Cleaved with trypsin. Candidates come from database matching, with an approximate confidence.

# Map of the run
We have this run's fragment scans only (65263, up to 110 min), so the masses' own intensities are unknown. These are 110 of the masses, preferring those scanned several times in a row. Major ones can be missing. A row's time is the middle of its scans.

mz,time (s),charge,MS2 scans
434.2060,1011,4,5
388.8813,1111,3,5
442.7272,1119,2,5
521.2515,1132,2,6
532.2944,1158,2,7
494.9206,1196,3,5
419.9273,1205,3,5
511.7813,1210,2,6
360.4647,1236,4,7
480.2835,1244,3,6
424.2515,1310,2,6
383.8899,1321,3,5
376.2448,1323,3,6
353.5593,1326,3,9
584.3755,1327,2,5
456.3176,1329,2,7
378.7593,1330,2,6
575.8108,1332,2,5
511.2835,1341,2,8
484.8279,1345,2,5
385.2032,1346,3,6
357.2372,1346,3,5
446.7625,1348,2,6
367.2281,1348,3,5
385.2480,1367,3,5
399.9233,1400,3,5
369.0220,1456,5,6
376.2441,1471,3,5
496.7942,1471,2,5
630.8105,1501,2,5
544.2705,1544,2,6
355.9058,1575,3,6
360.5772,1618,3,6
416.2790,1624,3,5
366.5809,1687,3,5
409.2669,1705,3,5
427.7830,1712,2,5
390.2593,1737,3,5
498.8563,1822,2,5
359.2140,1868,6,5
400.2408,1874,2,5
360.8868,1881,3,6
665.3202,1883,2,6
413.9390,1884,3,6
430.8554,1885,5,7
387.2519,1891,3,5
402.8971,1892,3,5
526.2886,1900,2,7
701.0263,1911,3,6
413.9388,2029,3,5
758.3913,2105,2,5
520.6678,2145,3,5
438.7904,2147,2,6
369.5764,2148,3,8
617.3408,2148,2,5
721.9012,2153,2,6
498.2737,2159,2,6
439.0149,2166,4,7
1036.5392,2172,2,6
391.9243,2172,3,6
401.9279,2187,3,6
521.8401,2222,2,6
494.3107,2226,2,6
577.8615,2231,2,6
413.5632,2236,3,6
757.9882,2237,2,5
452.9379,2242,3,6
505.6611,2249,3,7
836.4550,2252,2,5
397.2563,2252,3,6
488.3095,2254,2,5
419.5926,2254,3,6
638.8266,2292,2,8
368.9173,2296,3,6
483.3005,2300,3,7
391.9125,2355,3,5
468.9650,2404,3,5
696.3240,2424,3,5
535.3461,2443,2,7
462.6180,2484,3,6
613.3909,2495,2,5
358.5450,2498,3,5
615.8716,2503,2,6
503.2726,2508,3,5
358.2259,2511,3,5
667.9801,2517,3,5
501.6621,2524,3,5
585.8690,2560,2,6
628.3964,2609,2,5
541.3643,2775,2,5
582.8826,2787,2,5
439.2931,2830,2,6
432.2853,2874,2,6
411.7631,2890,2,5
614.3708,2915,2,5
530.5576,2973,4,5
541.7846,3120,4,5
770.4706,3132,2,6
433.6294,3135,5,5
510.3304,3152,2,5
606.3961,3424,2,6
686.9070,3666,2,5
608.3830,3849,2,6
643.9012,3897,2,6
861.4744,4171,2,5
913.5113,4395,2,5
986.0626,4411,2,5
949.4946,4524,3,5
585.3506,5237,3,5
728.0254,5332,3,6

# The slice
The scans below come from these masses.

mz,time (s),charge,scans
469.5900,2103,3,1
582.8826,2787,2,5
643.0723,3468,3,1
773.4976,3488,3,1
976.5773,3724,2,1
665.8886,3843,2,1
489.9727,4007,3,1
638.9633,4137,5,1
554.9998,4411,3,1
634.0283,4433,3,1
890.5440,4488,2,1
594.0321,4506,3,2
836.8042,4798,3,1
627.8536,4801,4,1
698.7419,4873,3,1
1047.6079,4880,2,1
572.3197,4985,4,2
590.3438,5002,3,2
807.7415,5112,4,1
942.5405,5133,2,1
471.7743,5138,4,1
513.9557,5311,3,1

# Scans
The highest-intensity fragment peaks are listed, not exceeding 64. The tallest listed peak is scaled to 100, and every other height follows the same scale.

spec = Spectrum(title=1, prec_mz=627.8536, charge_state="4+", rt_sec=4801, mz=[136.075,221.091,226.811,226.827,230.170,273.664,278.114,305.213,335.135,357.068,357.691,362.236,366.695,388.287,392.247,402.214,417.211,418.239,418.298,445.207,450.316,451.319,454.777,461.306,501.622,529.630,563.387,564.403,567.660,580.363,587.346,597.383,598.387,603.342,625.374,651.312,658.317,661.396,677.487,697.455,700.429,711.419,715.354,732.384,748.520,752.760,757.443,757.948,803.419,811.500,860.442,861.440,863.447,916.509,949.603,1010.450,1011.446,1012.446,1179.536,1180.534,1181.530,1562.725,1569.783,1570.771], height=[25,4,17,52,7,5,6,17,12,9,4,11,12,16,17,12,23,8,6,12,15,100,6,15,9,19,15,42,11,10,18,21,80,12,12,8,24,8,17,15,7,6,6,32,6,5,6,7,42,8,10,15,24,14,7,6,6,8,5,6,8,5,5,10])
What each peak is:
451.32 y1
564.40 y2
677.49 y3
748.52 y4
949.60 y6
392.25 b1
603.34 b4
732.38 b5
803.42 b6
916.51 b7
461.31 a2
305.21 tag ion
Putative peptide: [+304.2071]-SPGGEAINTSPMLNSALLK[+304.2071] (0.99)

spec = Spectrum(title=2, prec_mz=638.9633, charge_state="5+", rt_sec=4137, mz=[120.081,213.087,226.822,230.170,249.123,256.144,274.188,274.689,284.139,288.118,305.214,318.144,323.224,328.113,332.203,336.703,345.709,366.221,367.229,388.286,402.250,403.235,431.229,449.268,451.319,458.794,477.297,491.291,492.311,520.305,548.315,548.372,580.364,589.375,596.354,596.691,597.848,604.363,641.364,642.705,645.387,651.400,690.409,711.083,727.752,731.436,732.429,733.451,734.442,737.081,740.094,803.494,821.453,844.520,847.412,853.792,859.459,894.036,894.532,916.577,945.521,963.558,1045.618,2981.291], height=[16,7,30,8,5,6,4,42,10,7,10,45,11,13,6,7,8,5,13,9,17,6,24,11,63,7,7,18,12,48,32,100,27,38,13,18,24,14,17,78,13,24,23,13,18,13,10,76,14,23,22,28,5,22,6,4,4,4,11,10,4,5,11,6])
What each peak is:
451.32 y1
548.37 y2
274.69 y2++
332.20 y3++
734.44 y4
731.44 b4
844.52 b5
491.29 b6++
548.32 b7++
597.85 b8++
641.36 b9++
604.36 b11+++
963.56 b12++
642.71 b12+++
737.08 b14+++
645.39 y3-H2O
213.09 int DP
249.12 int FT
256.14 int PW-CO
284.14 int PW
288.12 int TAD
120.08 immonium F
305.21 tag ion
Putative peptide: [+304.2071]-QQVALHNVSPK[+304.2071]DPWFTADPK[+304.2071] (0.50); [+304.2071]-QQVAIHNVSPK[+304.2071]DPWFTADPK[+304.2071] (0.50)

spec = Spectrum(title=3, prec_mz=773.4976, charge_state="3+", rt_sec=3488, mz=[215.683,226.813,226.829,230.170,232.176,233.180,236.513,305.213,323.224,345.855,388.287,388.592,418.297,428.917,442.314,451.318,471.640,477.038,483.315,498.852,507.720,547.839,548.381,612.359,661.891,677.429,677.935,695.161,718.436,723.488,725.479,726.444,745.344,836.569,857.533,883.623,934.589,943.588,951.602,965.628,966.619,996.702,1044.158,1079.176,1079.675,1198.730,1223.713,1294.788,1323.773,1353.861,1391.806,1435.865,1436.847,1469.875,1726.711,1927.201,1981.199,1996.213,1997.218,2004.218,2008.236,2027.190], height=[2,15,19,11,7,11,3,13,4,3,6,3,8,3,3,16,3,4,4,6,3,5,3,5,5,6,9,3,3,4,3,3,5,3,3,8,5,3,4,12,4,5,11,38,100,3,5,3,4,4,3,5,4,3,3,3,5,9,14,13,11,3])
What each peak is:
451.32 y1
883.62 y2
442.31 y2++
996.70 y3
498.85 y3++
548.38 y4++
1353.86 y6
677.43 y6++
418.30 b1
965.63 b3
483.32 b3++
547.84 b4++
1223.71 b5
612.36 b5++
661.89 b6++
1435.87 b7
718.44 b7++
934.59 b8++
726.44 y7-NH3++
305.21 tag ion
677.94 y6++ iso1
Putative peptide: [+304.2071]-LK[+304.2071]DEEVLK[+304.2071]K[+304.2071] (0.80); [+304.2071]-LK[+304.2071]DEEVIK[+304.2071]K[+304.2071] (0.15)

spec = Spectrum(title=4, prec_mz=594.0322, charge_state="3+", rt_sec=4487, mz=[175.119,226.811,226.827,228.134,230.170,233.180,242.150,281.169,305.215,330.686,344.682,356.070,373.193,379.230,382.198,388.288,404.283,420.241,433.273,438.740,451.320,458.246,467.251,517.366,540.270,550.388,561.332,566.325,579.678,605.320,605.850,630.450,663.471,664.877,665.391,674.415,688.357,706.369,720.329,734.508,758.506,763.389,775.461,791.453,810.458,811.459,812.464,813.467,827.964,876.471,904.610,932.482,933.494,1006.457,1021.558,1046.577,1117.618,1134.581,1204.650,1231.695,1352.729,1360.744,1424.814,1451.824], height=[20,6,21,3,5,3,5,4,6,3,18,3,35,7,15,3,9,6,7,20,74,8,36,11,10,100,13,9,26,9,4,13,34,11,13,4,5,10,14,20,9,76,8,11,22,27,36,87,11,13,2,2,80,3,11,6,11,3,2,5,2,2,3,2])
What each peak is:
451.32 y1
550.39 y2
663.47 y3
734.51 y4
904.61 y6
420.24 b1
605.32 b4
706.37 b5
763.39 b6
876.47 b7
933.49 b8
1046.58 b9
1117.62 b10
688.36 b5-H2O
228.13 int GLG
242.15 int GLA
305.22 tag ion
Putative peptide: [+304.2071]-DAGGTGLGLAIVK[+304.2071] (0.99)
Probably co-isolated: [+304.2071]-QQLTEAAPPLPVVSVPHMR, 4+, precursor 594.34. Ions: y1 175.12, y4 540.27, b2 561.33, b3 674.42, b4 775.46, y9 1021.56, y11 1231.70

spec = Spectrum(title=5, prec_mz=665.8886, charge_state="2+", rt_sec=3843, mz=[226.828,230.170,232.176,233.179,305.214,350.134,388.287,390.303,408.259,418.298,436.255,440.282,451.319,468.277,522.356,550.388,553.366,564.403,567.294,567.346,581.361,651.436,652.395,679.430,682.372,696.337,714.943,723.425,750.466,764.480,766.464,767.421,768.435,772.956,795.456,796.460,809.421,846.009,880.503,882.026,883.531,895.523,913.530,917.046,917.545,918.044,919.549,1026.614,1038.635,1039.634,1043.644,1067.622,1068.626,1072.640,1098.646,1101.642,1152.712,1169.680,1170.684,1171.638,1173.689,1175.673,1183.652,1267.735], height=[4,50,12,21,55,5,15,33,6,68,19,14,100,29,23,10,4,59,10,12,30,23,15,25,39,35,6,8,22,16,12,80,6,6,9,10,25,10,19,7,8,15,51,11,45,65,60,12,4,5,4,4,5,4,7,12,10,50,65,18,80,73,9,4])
What each peak is: -
Putative peptide: none found

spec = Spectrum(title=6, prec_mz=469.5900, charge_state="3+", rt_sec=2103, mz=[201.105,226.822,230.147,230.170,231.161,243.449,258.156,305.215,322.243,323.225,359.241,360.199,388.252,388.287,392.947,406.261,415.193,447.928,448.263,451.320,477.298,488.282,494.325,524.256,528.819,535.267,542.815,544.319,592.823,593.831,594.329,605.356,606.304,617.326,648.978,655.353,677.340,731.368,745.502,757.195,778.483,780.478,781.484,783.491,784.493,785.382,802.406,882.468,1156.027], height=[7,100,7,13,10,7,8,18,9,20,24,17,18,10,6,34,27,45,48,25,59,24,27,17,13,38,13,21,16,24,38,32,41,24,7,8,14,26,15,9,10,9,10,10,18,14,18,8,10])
What each peak is:
359.24 y3
488.28 y4
617.33 y5
731.37 y6
802.41 y7
406.26 b1
477.30 b2
605.36 b3
785.38 y7-NH3
305.22 tag ion
Putative peptide: [+304.2071]-TAQANEEALR (0.99)

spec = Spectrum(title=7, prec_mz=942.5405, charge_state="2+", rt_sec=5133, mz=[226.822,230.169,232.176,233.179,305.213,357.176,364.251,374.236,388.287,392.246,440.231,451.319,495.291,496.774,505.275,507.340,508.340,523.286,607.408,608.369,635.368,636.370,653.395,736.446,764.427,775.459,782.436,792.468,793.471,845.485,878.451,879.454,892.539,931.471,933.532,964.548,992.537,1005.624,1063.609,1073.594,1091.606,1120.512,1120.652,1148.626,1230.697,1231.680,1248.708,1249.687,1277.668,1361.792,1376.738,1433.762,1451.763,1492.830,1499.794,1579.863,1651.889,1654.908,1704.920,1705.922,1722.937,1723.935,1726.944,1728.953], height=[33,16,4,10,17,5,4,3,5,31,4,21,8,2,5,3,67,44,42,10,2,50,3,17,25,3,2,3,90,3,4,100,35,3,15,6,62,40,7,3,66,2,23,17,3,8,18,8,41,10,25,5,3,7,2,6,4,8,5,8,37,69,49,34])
What each peak is:
451.32 y1
508.34 y2
607.41 y3
736.45 y4
793.47 y5
892.54 y6
1005.62 y7
1120.65 y8
1248.71 y9
1361.79 y10
1492.83 y11
392.25 b1
523.29 b2
636.37 b3
764.43 b4
879.45 b5
992.54 b6
1091.61 b7
1148.63 b8
1277.67 b9
1376.74 b10
1433.76 b11
775.46 y5-H2O
1230.70 y9-H2O
1231.68 y9-NH3
505.28 b2-H2O
1073.59 b7-H2O
364.25 a1
495.29 a2
608.37 a3
964.55 a6
1063.61 a7
933.53 parent-H2O++
357.18 int IQD
305.21 tag ion
Putative peptide: [+304.2071]-SMIQDLVGEVGK[+304.2071] (0.99)

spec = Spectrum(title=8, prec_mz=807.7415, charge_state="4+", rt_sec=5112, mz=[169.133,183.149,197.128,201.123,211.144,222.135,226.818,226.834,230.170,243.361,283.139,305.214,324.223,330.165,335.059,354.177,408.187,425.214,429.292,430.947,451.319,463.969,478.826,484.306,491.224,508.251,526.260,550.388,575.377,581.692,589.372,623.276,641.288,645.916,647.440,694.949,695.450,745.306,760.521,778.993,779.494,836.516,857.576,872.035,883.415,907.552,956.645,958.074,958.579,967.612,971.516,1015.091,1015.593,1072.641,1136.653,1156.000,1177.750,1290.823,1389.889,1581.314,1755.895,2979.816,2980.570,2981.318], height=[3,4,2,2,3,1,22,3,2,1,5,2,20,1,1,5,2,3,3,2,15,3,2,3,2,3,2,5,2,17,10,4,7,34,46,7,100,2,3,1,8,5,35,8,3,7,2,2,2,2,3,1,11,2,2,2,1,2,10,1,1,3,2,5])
What each peak is:
451.32 y1
550.39 y2
647.44 y3
324.22 y3++
760.52 y4
857.58 y5
429.29 y5++
956.65 y6
478.83 y6++
967.61 b3
484.31 b3++
1177.75 b5
589.37 b5++
1290.82 b6
645.92 b6++
1389.89 b7
695.45 b7++
779.49 b9++
836.52 b10++
872.04 b11++
907.55 b12++
958.07 b13++
1015.59 b14++
1136.65 b16++
169.13 int VP-CO
183.15 int PI-CO
197.13 int VP
211.14 int PI
283.14 int PAN
330.17 int TDI
354.18 int PANA
425.21 int PANAA
526.26 int PANAAT
305.21 tag ion
958.58 b13++ iso1
Putative peptide: [+304.2071]-TEK[+304.2071]PILVPANAATDIEVPLPVK[+304.2071] (0.99)

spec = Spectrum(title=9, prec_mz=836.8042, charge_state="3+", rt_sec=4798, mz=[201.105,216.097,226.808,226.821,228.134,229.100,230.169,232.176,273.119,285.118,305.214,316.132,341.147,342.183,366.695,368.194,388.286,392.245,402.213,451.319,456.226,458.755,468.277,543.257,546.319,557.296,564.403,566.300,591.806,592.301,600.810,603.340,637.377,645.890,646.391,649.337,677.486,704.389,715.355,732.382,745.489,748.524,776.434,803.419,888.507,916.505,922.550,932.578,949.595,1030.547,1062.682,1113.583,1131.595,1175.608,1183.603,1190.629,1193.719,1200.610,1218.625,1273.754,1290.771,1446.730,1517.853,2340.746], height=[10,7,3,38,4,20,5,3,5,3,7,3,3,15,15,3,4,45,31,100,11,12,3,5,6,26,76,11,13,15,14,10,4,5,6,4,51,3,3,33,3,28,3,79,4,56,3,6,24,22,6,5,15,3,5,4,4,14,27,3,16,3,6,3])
The same neutral mass as scan 1, in a different charge state and at about the same time. The peaks in common include scan 1's b5, b6, b7, y1, y2, y3, y4 and y6.
What each peak is:
451.32 y1
564.40 y2
677.49 y3
748.52 y4
949.60 y6
1062.68 y7
1193.72 y8
1290.77 y9
645.89 y9++
392.25 b1
546.32 b3
603.34 b4
732.38 b5
803.42 b6
916.51 b7
1030.55 b8
1131.60 b9
1218.63 b10
1446.73 b12
932.58 y6-NH3
1273.75 y9-NH3
637.38 y9-NH3++
1113.58 b9-H2O
1200.61 b10-H2O
704.39 a5
888.51 a7
1190.63 a10
201.11 int PM-CO
216.10 int NT
228.13 int IN
229.10 int PM
273.12 int NSA
316.13 int SPM
341.15 int PGGE
342.18 int PML
456.23 int PMLN
543.26 int PMLNS
305.21 tag ion
646.39 y9++ iso1
Putative peptide: [+304.2071]-SPGGEAINTSPMLNSALLK[+304.2071] (0.99)

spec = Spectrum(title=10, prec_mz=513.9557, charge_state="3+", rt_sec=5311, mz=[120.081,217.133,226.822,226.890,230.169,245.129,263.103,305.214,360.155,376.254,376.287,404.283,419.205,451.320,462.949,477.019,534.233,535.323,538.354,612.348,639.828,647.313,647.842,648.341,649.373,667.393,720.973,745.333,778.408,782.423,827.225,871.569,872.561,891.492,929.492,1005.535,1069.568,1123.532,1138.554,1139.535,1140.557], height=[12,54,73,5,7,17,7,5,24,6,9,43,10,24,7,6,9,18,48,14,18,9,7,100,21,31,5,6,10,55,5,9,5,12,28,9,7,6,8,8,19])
What each peak is:
778.41 y6
891.49 y7
1005.54 y8
404.28 b1
535.32 b2
648.34 b8++
639.83 b8-NH3++
376.29 a1
419.21 int DRF
534.23 int DRFD
120.08 immonium F
305.21 tag ion
Putative peptide: [+304.2071]-VMNLDRFDLL (0.99)

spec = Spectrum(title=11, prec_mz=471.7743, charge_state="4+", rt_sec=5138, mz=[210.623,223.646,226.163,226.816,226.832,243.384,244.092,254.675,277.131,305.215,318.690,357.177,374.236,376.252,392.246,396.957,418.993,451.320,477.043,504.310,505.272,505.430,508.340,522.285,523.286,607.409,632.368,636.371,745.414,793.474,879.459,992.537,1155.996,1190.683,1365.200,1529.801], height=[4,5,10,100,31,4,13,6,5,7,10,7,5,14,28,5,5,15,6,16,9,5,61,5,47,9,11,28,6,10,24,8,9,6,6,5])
Same neutral mass as scan 7, in a different charge state and at about the same time. Shared peaks include that scan's b2, b3, b5, b6, y1, y2, y3 and y5.
What each peak is:
451.32 y1
226.16 y1++
508.34 y2
254.68 y2++
607.41 y3
793.47 y5
392.25 b1
523.29 b2
636.37 b3
879.46 b5
992.54 b6
505.27 b2-H2O
244.09 int QD
357.18 int IQD
305.22 tag ion
Putative peptide: [+304.2071]-SMIQDLVGEVGK[+304.2071] (0.99)

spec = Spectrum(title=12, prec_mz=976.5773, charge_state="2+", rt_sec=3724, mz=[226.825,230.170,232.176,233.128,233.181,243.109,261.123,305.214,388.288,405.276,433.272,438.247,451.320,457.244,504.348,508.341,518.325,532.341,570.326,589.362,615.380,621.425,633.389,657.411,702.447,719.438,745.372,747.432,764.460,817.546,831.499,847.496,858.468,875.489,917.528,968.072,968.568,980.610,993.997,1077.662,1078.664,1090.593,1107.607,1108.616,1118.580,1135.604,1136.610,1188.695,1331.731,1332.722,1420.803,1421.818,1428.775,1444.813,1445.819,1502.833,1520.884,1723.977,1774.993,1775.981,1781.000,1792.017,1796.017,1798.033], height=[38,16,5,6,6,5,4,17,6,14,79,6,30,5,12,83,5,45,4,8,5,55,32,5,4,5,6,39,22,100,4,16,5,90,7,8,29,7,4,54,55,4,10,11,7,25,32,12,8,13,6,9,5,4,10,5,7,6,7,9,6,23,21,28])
What each peak is:
451.32 y1
508.34 y2
621.43 y3
817.55 y5
980.61 y6
1077.66 y7
1420.80 y10
433.27 b1
532.34 b2
633.39 b3
747.43 b4
875.49 b5
1135.60 b7
1331.73 b9
1444.81 b10
1188.70 y8-NH3
615.38 b3-H2O
858.47 b5-NH3
1118.58 b7-NH3
405.28 a1
504.35 a2
719.44 a4
847.50 a5
1107.61 a7
968.07 parent-NH3++
233.13 int PY-CO
243.11 int NQ
261.12 int PY
457.24 int PYPV
570.33 int PYPVI
305.21 tag ion
1078.66 y7 iso1
1108.62 a7 iso1
1136.61 b7 iso1
1421.82 y10 iso1
Putative peptide: [+304.2071]-QVTNQPYPVIGK[+304.2071] (0.99)

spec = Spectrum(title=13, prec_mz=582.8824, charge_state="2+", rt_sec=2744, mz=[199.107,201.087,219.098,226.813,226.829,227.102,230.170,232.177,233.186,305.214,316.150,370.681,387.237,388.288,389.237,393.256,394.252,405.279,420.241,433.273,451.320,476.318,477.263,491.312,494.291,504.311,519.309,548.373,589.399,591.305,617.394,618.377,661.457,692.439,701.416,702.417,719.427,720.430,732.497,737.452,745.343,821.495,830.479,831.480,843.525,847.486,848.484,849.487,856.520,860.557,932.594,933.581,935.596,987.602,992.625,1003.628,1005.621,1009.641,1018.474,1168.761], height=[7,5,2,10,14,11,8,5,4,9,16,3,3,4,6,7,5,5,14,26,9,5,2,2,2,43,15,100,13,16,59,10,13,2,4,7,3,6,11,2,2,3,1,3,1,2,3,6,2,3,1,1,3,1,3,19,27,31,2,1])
What each peak is: -
Putative peptide: not identified

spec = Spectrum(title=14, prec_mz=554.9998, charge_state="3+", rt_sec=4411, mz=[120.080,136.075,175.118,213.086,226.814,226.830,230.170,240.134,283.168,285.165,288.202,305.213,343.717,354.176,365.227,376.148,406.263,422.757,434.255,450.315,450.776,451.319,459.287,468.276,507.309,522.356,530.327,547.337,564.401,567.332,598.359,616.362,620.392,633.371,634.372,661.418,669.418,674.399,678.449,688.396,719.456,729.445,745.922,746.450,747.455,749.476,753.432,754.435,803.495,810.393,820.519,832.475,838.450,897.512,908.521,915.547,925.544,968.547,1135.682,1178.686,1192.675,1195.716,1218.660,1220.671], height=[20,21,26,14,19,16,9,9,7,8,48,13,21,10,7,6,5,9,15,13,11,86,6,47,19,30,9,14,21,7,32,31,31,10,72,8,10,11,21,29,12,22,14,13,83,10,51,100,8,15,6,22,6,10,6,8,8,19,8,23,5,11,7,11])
What each peak is:
175.12 y1
288.20 y2
530.33 y4
343.72 y5++
1195.72 y10
598.36 y10++
468.28 b1
567.33 b7++
688.40 b9++
897.51 y7-NH3
968.55 y8-NH3
1178.69 y10-NH3
136.08 immonium Y
305.21 tag ion
Putative peptide: [+304.2071]-YPIALDRIEIR (0.99)

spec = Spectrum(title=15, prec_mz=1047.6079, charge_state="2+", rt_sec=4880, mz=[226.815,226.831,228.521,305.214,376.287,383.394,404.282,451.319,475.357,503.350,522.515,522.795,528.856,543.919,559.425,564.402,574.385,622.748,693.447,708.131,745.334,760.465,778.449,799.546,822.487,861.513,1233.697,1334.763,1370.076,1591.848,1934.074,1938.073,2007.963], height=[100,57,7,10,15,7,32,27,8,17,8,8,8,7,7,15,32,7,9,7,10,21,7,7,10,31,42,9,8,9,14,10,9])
What each peak is:
451.32 y1
564.40 y2
693.45 y3
822.49 y4
1233.70 y8
1591.85 y11
404.28 b1
503.35 b2
574.39 b3
760.47 b4
861.51 b5
376.29 a1
475.36 a2
305.21 tag ion
Putative peptide: [+304.2071]-VVAWTPNTVEELK[+304.2071] (0.99)

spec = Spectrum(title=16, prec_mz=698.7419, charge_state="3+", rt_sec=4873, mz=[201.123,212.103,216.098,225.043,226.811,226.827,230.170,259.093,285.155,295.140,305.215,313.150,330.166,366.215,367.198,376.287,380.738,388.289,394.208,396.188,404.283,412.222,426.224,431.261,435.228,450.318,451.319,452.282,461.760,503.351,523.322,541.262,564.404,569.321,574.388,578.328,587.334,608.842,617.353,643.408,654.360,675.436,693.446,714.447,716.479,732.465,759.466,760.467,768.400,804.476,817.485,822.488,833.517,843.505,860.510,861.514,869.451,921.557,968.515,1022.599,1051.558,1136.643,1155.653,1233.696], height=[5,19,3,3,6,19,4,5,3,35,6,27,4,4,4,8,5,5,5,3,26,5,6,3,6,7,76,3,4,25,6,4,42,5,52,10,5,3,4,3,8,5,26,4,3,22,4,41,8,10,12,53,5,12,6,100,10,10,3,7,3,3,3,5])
The same neutral mass as scan 15, at another charge and at about the same time. The peaks in common include that scan's b3, b4, b5, y1, y2, y3, y4 and y8.
What each peak is:
451.32 y1
564.40 y2
693.45 y3
822.49 y4
921.56 y5
1022.60 y6
1136.64 y7
1233.70 y8
617.35 y8++
404.28 b1
503.35 b2
574.39 b3
760.47 b4
861.51 b5
675.44 y3-H2O
804.48 y4-H2O
452.28 y5-H2O++
608.84 y8-NH3++
843.51 b5-H2O
1155.65 b8-H2O
376.29 a1
833.52 a5
201.12 int TV
212.10 int PN
216.10 int NT
259.09 int EE
295.14 int TPN-H2O
313.15 int TPN
330.17 int TVE
412.22 int PNTV
541.26 int PNTVE
305.22 tag ion
Putative peptide: [+304.2071]-VVAWTPNTVEELK[+304.2071] (0.99)

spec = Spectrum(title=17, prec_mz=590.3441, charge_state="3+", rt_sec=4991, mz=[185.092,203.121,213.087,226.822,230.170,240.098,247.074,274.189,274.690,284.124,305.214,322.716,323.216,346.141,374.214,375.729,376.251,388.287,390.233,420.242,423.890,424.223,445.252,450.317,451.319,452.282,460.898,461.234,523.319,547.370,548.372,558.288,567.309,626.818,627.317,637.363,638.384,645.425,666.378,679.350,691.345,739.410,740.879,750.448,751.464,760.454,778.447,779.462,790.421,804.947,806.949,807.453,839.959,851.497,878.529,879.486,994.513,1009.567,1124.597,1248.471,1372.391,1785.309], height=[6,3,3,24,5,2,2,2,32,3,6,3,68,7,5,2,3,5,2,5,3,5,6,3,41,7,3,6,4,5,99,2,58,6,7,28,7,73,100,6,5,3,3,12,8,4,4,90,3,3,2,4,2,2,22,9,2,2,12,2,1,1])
What each peak is:
451.32 y1
548.37 y2
274.69 y2++
645.43 y3
323.22 y3++
760.45 y4
452.28 b1
567.31 b2
666.38 b3
779.46 b4
878.53 b5
1009.57 b6
1124.60 b7
638.38 a3
751.46 a4
185.09 int DP-CO
213.09 int DP
247.07 int MD
346.14 int VMD
305.21 tag ion
Putative peptide: [+304.2071]-FDVIVMDPPK[+304.2071] (0.99)

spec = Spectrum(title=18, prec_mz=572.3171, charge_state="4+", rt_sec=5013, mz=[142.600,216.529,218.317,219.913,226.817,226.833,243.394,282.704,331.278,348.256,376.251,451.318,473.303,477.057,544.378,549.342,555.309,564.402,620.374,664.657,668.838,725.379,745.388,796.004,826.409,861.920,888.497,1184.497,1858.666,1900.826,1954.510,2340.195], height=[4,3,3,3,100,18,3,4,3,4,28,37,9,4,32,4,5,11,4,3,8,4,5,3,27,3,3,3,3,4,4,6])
What each peak is:
451.32 y1
564.40 y2
282.70 y2++
376.25 b1
620.37 b3
668.84 b9++
725.38 b10++
826.41 b12++
861.92 b13++
348.26 a1
Putative peptide: [+304.2071]-AMLANMRDELSDALK[+304.2071] (0.99)

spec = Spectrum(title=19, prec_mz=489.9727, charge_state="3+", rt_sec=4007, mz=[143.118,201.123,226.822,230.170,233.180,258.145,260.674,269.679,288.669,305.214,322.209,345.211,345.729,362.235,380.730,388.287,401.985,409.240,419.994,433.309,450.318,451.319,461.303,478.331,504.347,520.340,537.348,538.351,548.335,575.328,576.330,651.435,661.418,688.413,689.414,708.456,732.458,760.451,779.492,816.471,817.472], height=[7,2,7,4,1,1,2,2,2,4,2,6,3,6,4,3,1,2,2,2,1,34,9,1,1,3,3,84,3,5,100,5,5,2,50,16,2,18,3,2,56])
What each peak is:
451.32 y1
538.35 y2
269.68 y2++
651.44 y3
708.46 y4
779.49 y5
362.24 b1
461.30 b2
576.33 b3
689.41 b4
760.45 b5
817.47 b6
520.34 y2-H2O
260.67 y2-H2O++
345.73 y4-H2O++
433.31 a2
548.34 a3
661.42 a4
732.46 a5
201.12 int LS
258.15 int GLS
305.21 tag ion
Putative peptide: [+304.2071]-GVDLAGLSK[+304.2071] (0.99)

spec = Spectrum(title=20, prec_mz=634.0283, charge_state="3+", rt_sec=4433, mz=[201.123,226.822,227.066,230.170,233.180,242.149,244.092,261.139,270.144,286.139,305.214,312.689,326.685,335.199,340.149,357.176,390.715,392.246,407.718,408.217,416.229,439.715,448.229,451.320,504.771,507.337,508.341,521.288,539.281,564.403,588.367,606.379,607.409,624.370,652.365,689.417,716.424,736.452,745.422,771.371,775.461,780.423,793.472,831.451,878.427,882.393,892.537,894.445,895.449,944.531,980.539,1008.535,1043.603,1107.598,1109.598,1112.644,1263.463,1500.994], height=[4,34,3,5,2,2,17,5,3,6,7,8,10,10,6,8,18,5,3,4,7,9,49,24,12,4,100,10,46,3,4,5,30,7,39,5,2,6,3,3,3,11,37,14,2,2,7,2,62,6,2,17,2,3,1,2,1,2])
Relative to scan 11, this peptide measures about 15.99 Da heavier. The peaks in common include scan 11's b1, y1, y2, y3 and y5. Moved by the same mass: scan 11's b2 to 539.28, b3 to 652.37, b5 to 895.45, b6 to 1008.54.
What each peak is:
451.32 y1
508.34 y2
607.41 y3
736.45 y4
793.47 y5
892.54 y6
392.25 b1
539.28 b2
652.37 b3
780.42 b4
895.45 b5
1008.54 b6
1107.60 b7
775.46 y5-H2O
588.37 b3-CH4SO
716.42 b4-CH4SO
831.45 b5-CH4SO
878.43 b5-NH3
944.53 b6-CH4SO
1043.60 b7-CH4SO
624.37 a3
980.54 a6
242.15 int IQ
244.09 int QD
286.14 int VGE
357.18 int IQD
305.21 tag ion
Putative peptide: [+304.2071]-SM[+15.9949]IQDLVGEVGK[+304.2071] (0.99)

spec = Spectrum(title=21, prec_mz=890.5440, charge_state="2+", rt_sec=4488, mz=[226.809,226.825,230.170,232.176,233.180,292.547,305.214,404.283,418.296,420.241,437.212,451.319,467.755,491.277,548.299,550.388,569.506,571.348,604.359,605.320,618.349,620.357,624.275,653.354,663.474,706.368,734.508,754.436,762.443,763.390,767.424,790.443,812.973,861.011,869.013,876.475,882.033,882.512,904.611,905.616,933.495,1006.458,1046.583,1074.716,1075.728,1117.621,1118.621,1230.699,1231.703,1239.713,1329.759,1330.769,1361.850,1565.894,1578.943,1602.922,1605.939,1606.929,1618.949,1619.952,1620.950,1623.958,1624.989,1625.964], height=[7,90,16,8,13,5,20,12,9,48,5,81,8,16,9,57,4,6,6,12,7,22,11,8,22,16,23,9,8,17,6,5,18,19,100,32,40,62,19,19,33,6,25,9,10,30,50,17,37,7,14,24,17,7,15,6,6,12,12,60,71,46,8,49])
The same neutral mass as scan 4, at another charge and at about the same time. Recurring here: scan 4's b8, b9, b10, y1, y2, y3, y4 and y6.
What each peak is:
451.32 y1
550.39 y2
663.47 y3
734.51 y4
904.61 y6
1074.72 y8
420.24 b1
491.28 b2
548.30 b3
605.32 b4
706.37 b5
763.39 b6
876.48 b7
933.50 b8
1046.58 b9
1117.62 b10
1230.70 b11
1329.76 b12
882.03 parent-NH3++
305.21 tag ion
905.62 y6 iso1
1075.73 y8 iso1
Putative peptide: [+304.2071]-DAGGTGLGLAIVK[+304.2071] (0.99)

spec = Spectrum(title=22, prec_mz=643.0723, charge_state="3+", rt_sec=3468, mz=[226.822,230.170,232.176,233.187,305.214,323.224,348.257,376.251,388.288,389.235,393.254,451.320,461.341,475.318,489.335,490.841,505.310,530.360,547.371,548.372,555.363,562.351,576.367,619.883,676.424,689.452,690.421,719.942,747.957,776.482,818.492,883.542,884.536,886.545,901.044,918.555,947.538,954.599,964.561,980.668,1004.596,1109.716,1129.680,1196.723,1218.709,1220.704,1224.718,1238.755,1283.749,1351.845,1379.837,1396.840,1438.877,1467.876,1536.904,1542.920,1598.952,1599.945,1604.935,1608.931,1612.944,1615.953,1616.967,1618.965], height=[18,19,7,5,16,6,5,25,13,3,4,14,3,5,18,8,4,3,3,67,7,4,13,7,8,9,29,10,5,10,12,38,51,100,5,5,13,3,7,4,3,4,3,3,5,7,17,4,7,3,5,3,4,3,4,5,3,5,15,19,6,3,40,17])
What each peak is:
451.32 y1
548.37 y2
980.67 y3
490.84 y3++
1109.72 y4
555.36 y4++
1238.76 y5
619.88 y5++
1351.85 y6
676.42 y6++
1438.88 y7
719.94 y7++
776.48 y8++
376.25 b1
489.34 b2
576.37 b3
689.45 b4
818.49 b5
947.54 b6
1379.84 b7
690.42 b7++
530.36 y2-H2O
348.26 a1
461.34 a2
305.21 tag ion
Putative peptide: [+304.2071]-AISLEEK[+304.2071]PK[+304.2071] (0.99)

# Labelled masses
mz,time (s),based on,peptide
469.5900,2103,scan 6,[+304.2071]-TAQANEEALR
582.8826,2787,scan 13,unlabelled
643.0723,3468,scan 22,[+304.2071]-AISLEEK[+304.2071]PK[+304.2071]
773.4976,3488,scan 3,[+304.2071]-LK[+304.2071]DEEVLK[+304.2071]K[+304.2071] (I or L uncertain)
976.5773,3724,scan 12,[+304.2071]-QVTNQPYPVIGK[+304.2071]
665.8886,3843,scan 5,unlabelled
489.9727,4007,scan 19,[+304.2071]-GVDLAGLSK[+304.2071]
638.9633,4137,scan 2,[+304.2071]-QQVALHNVSPK[+304.2071]DPWFTADPK[+304.2071] (I or L uncertain)
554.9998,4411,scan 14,[+304.2071]-YPIALDRIEIR
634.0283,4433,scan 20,[+304.2071]-SM[+15.9949]IQDLVGEVGK[+304.2071]
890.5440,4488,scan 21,[+304.2071]-DAGGTGLGLAIVK[+304.2071]
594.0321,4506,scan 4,[+304.2071]-DAGGTGLGLAIVK[+304.2071]
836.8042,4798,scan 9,[+304.2071]-SPGGEAINTSPMLNSALLK[+304.2071]
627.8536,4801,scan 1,[+304.2071]-SPGGEAINTSPMLNSALLK[+304.2071]
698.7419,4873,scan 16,[+304.2071]-VVAWTPNTVEELK[+304.2071]
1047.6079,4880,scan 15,[+304.2071]-VVAWTPNTVEELK[+304.2071]
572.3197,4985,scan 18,[+304.2071]-AMLANMRDELSDALK[+304.2071]
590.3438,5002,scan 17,[+304.2071]-FDVIVMDPPK[+304.2071]
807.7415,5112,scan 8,[+304.2071]-TEK[+304.2071]PILVPANAATDIEVPLPVK[+304.2071]
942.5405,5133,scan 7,[+304.2071]-SMIQDLVGEVGK[+304.2071]
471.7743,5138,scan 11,[+304.2071]-SMIQDLVGEVGK[+304.2071]
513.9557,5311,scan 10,[+304.2071]-VMNLDRFDLL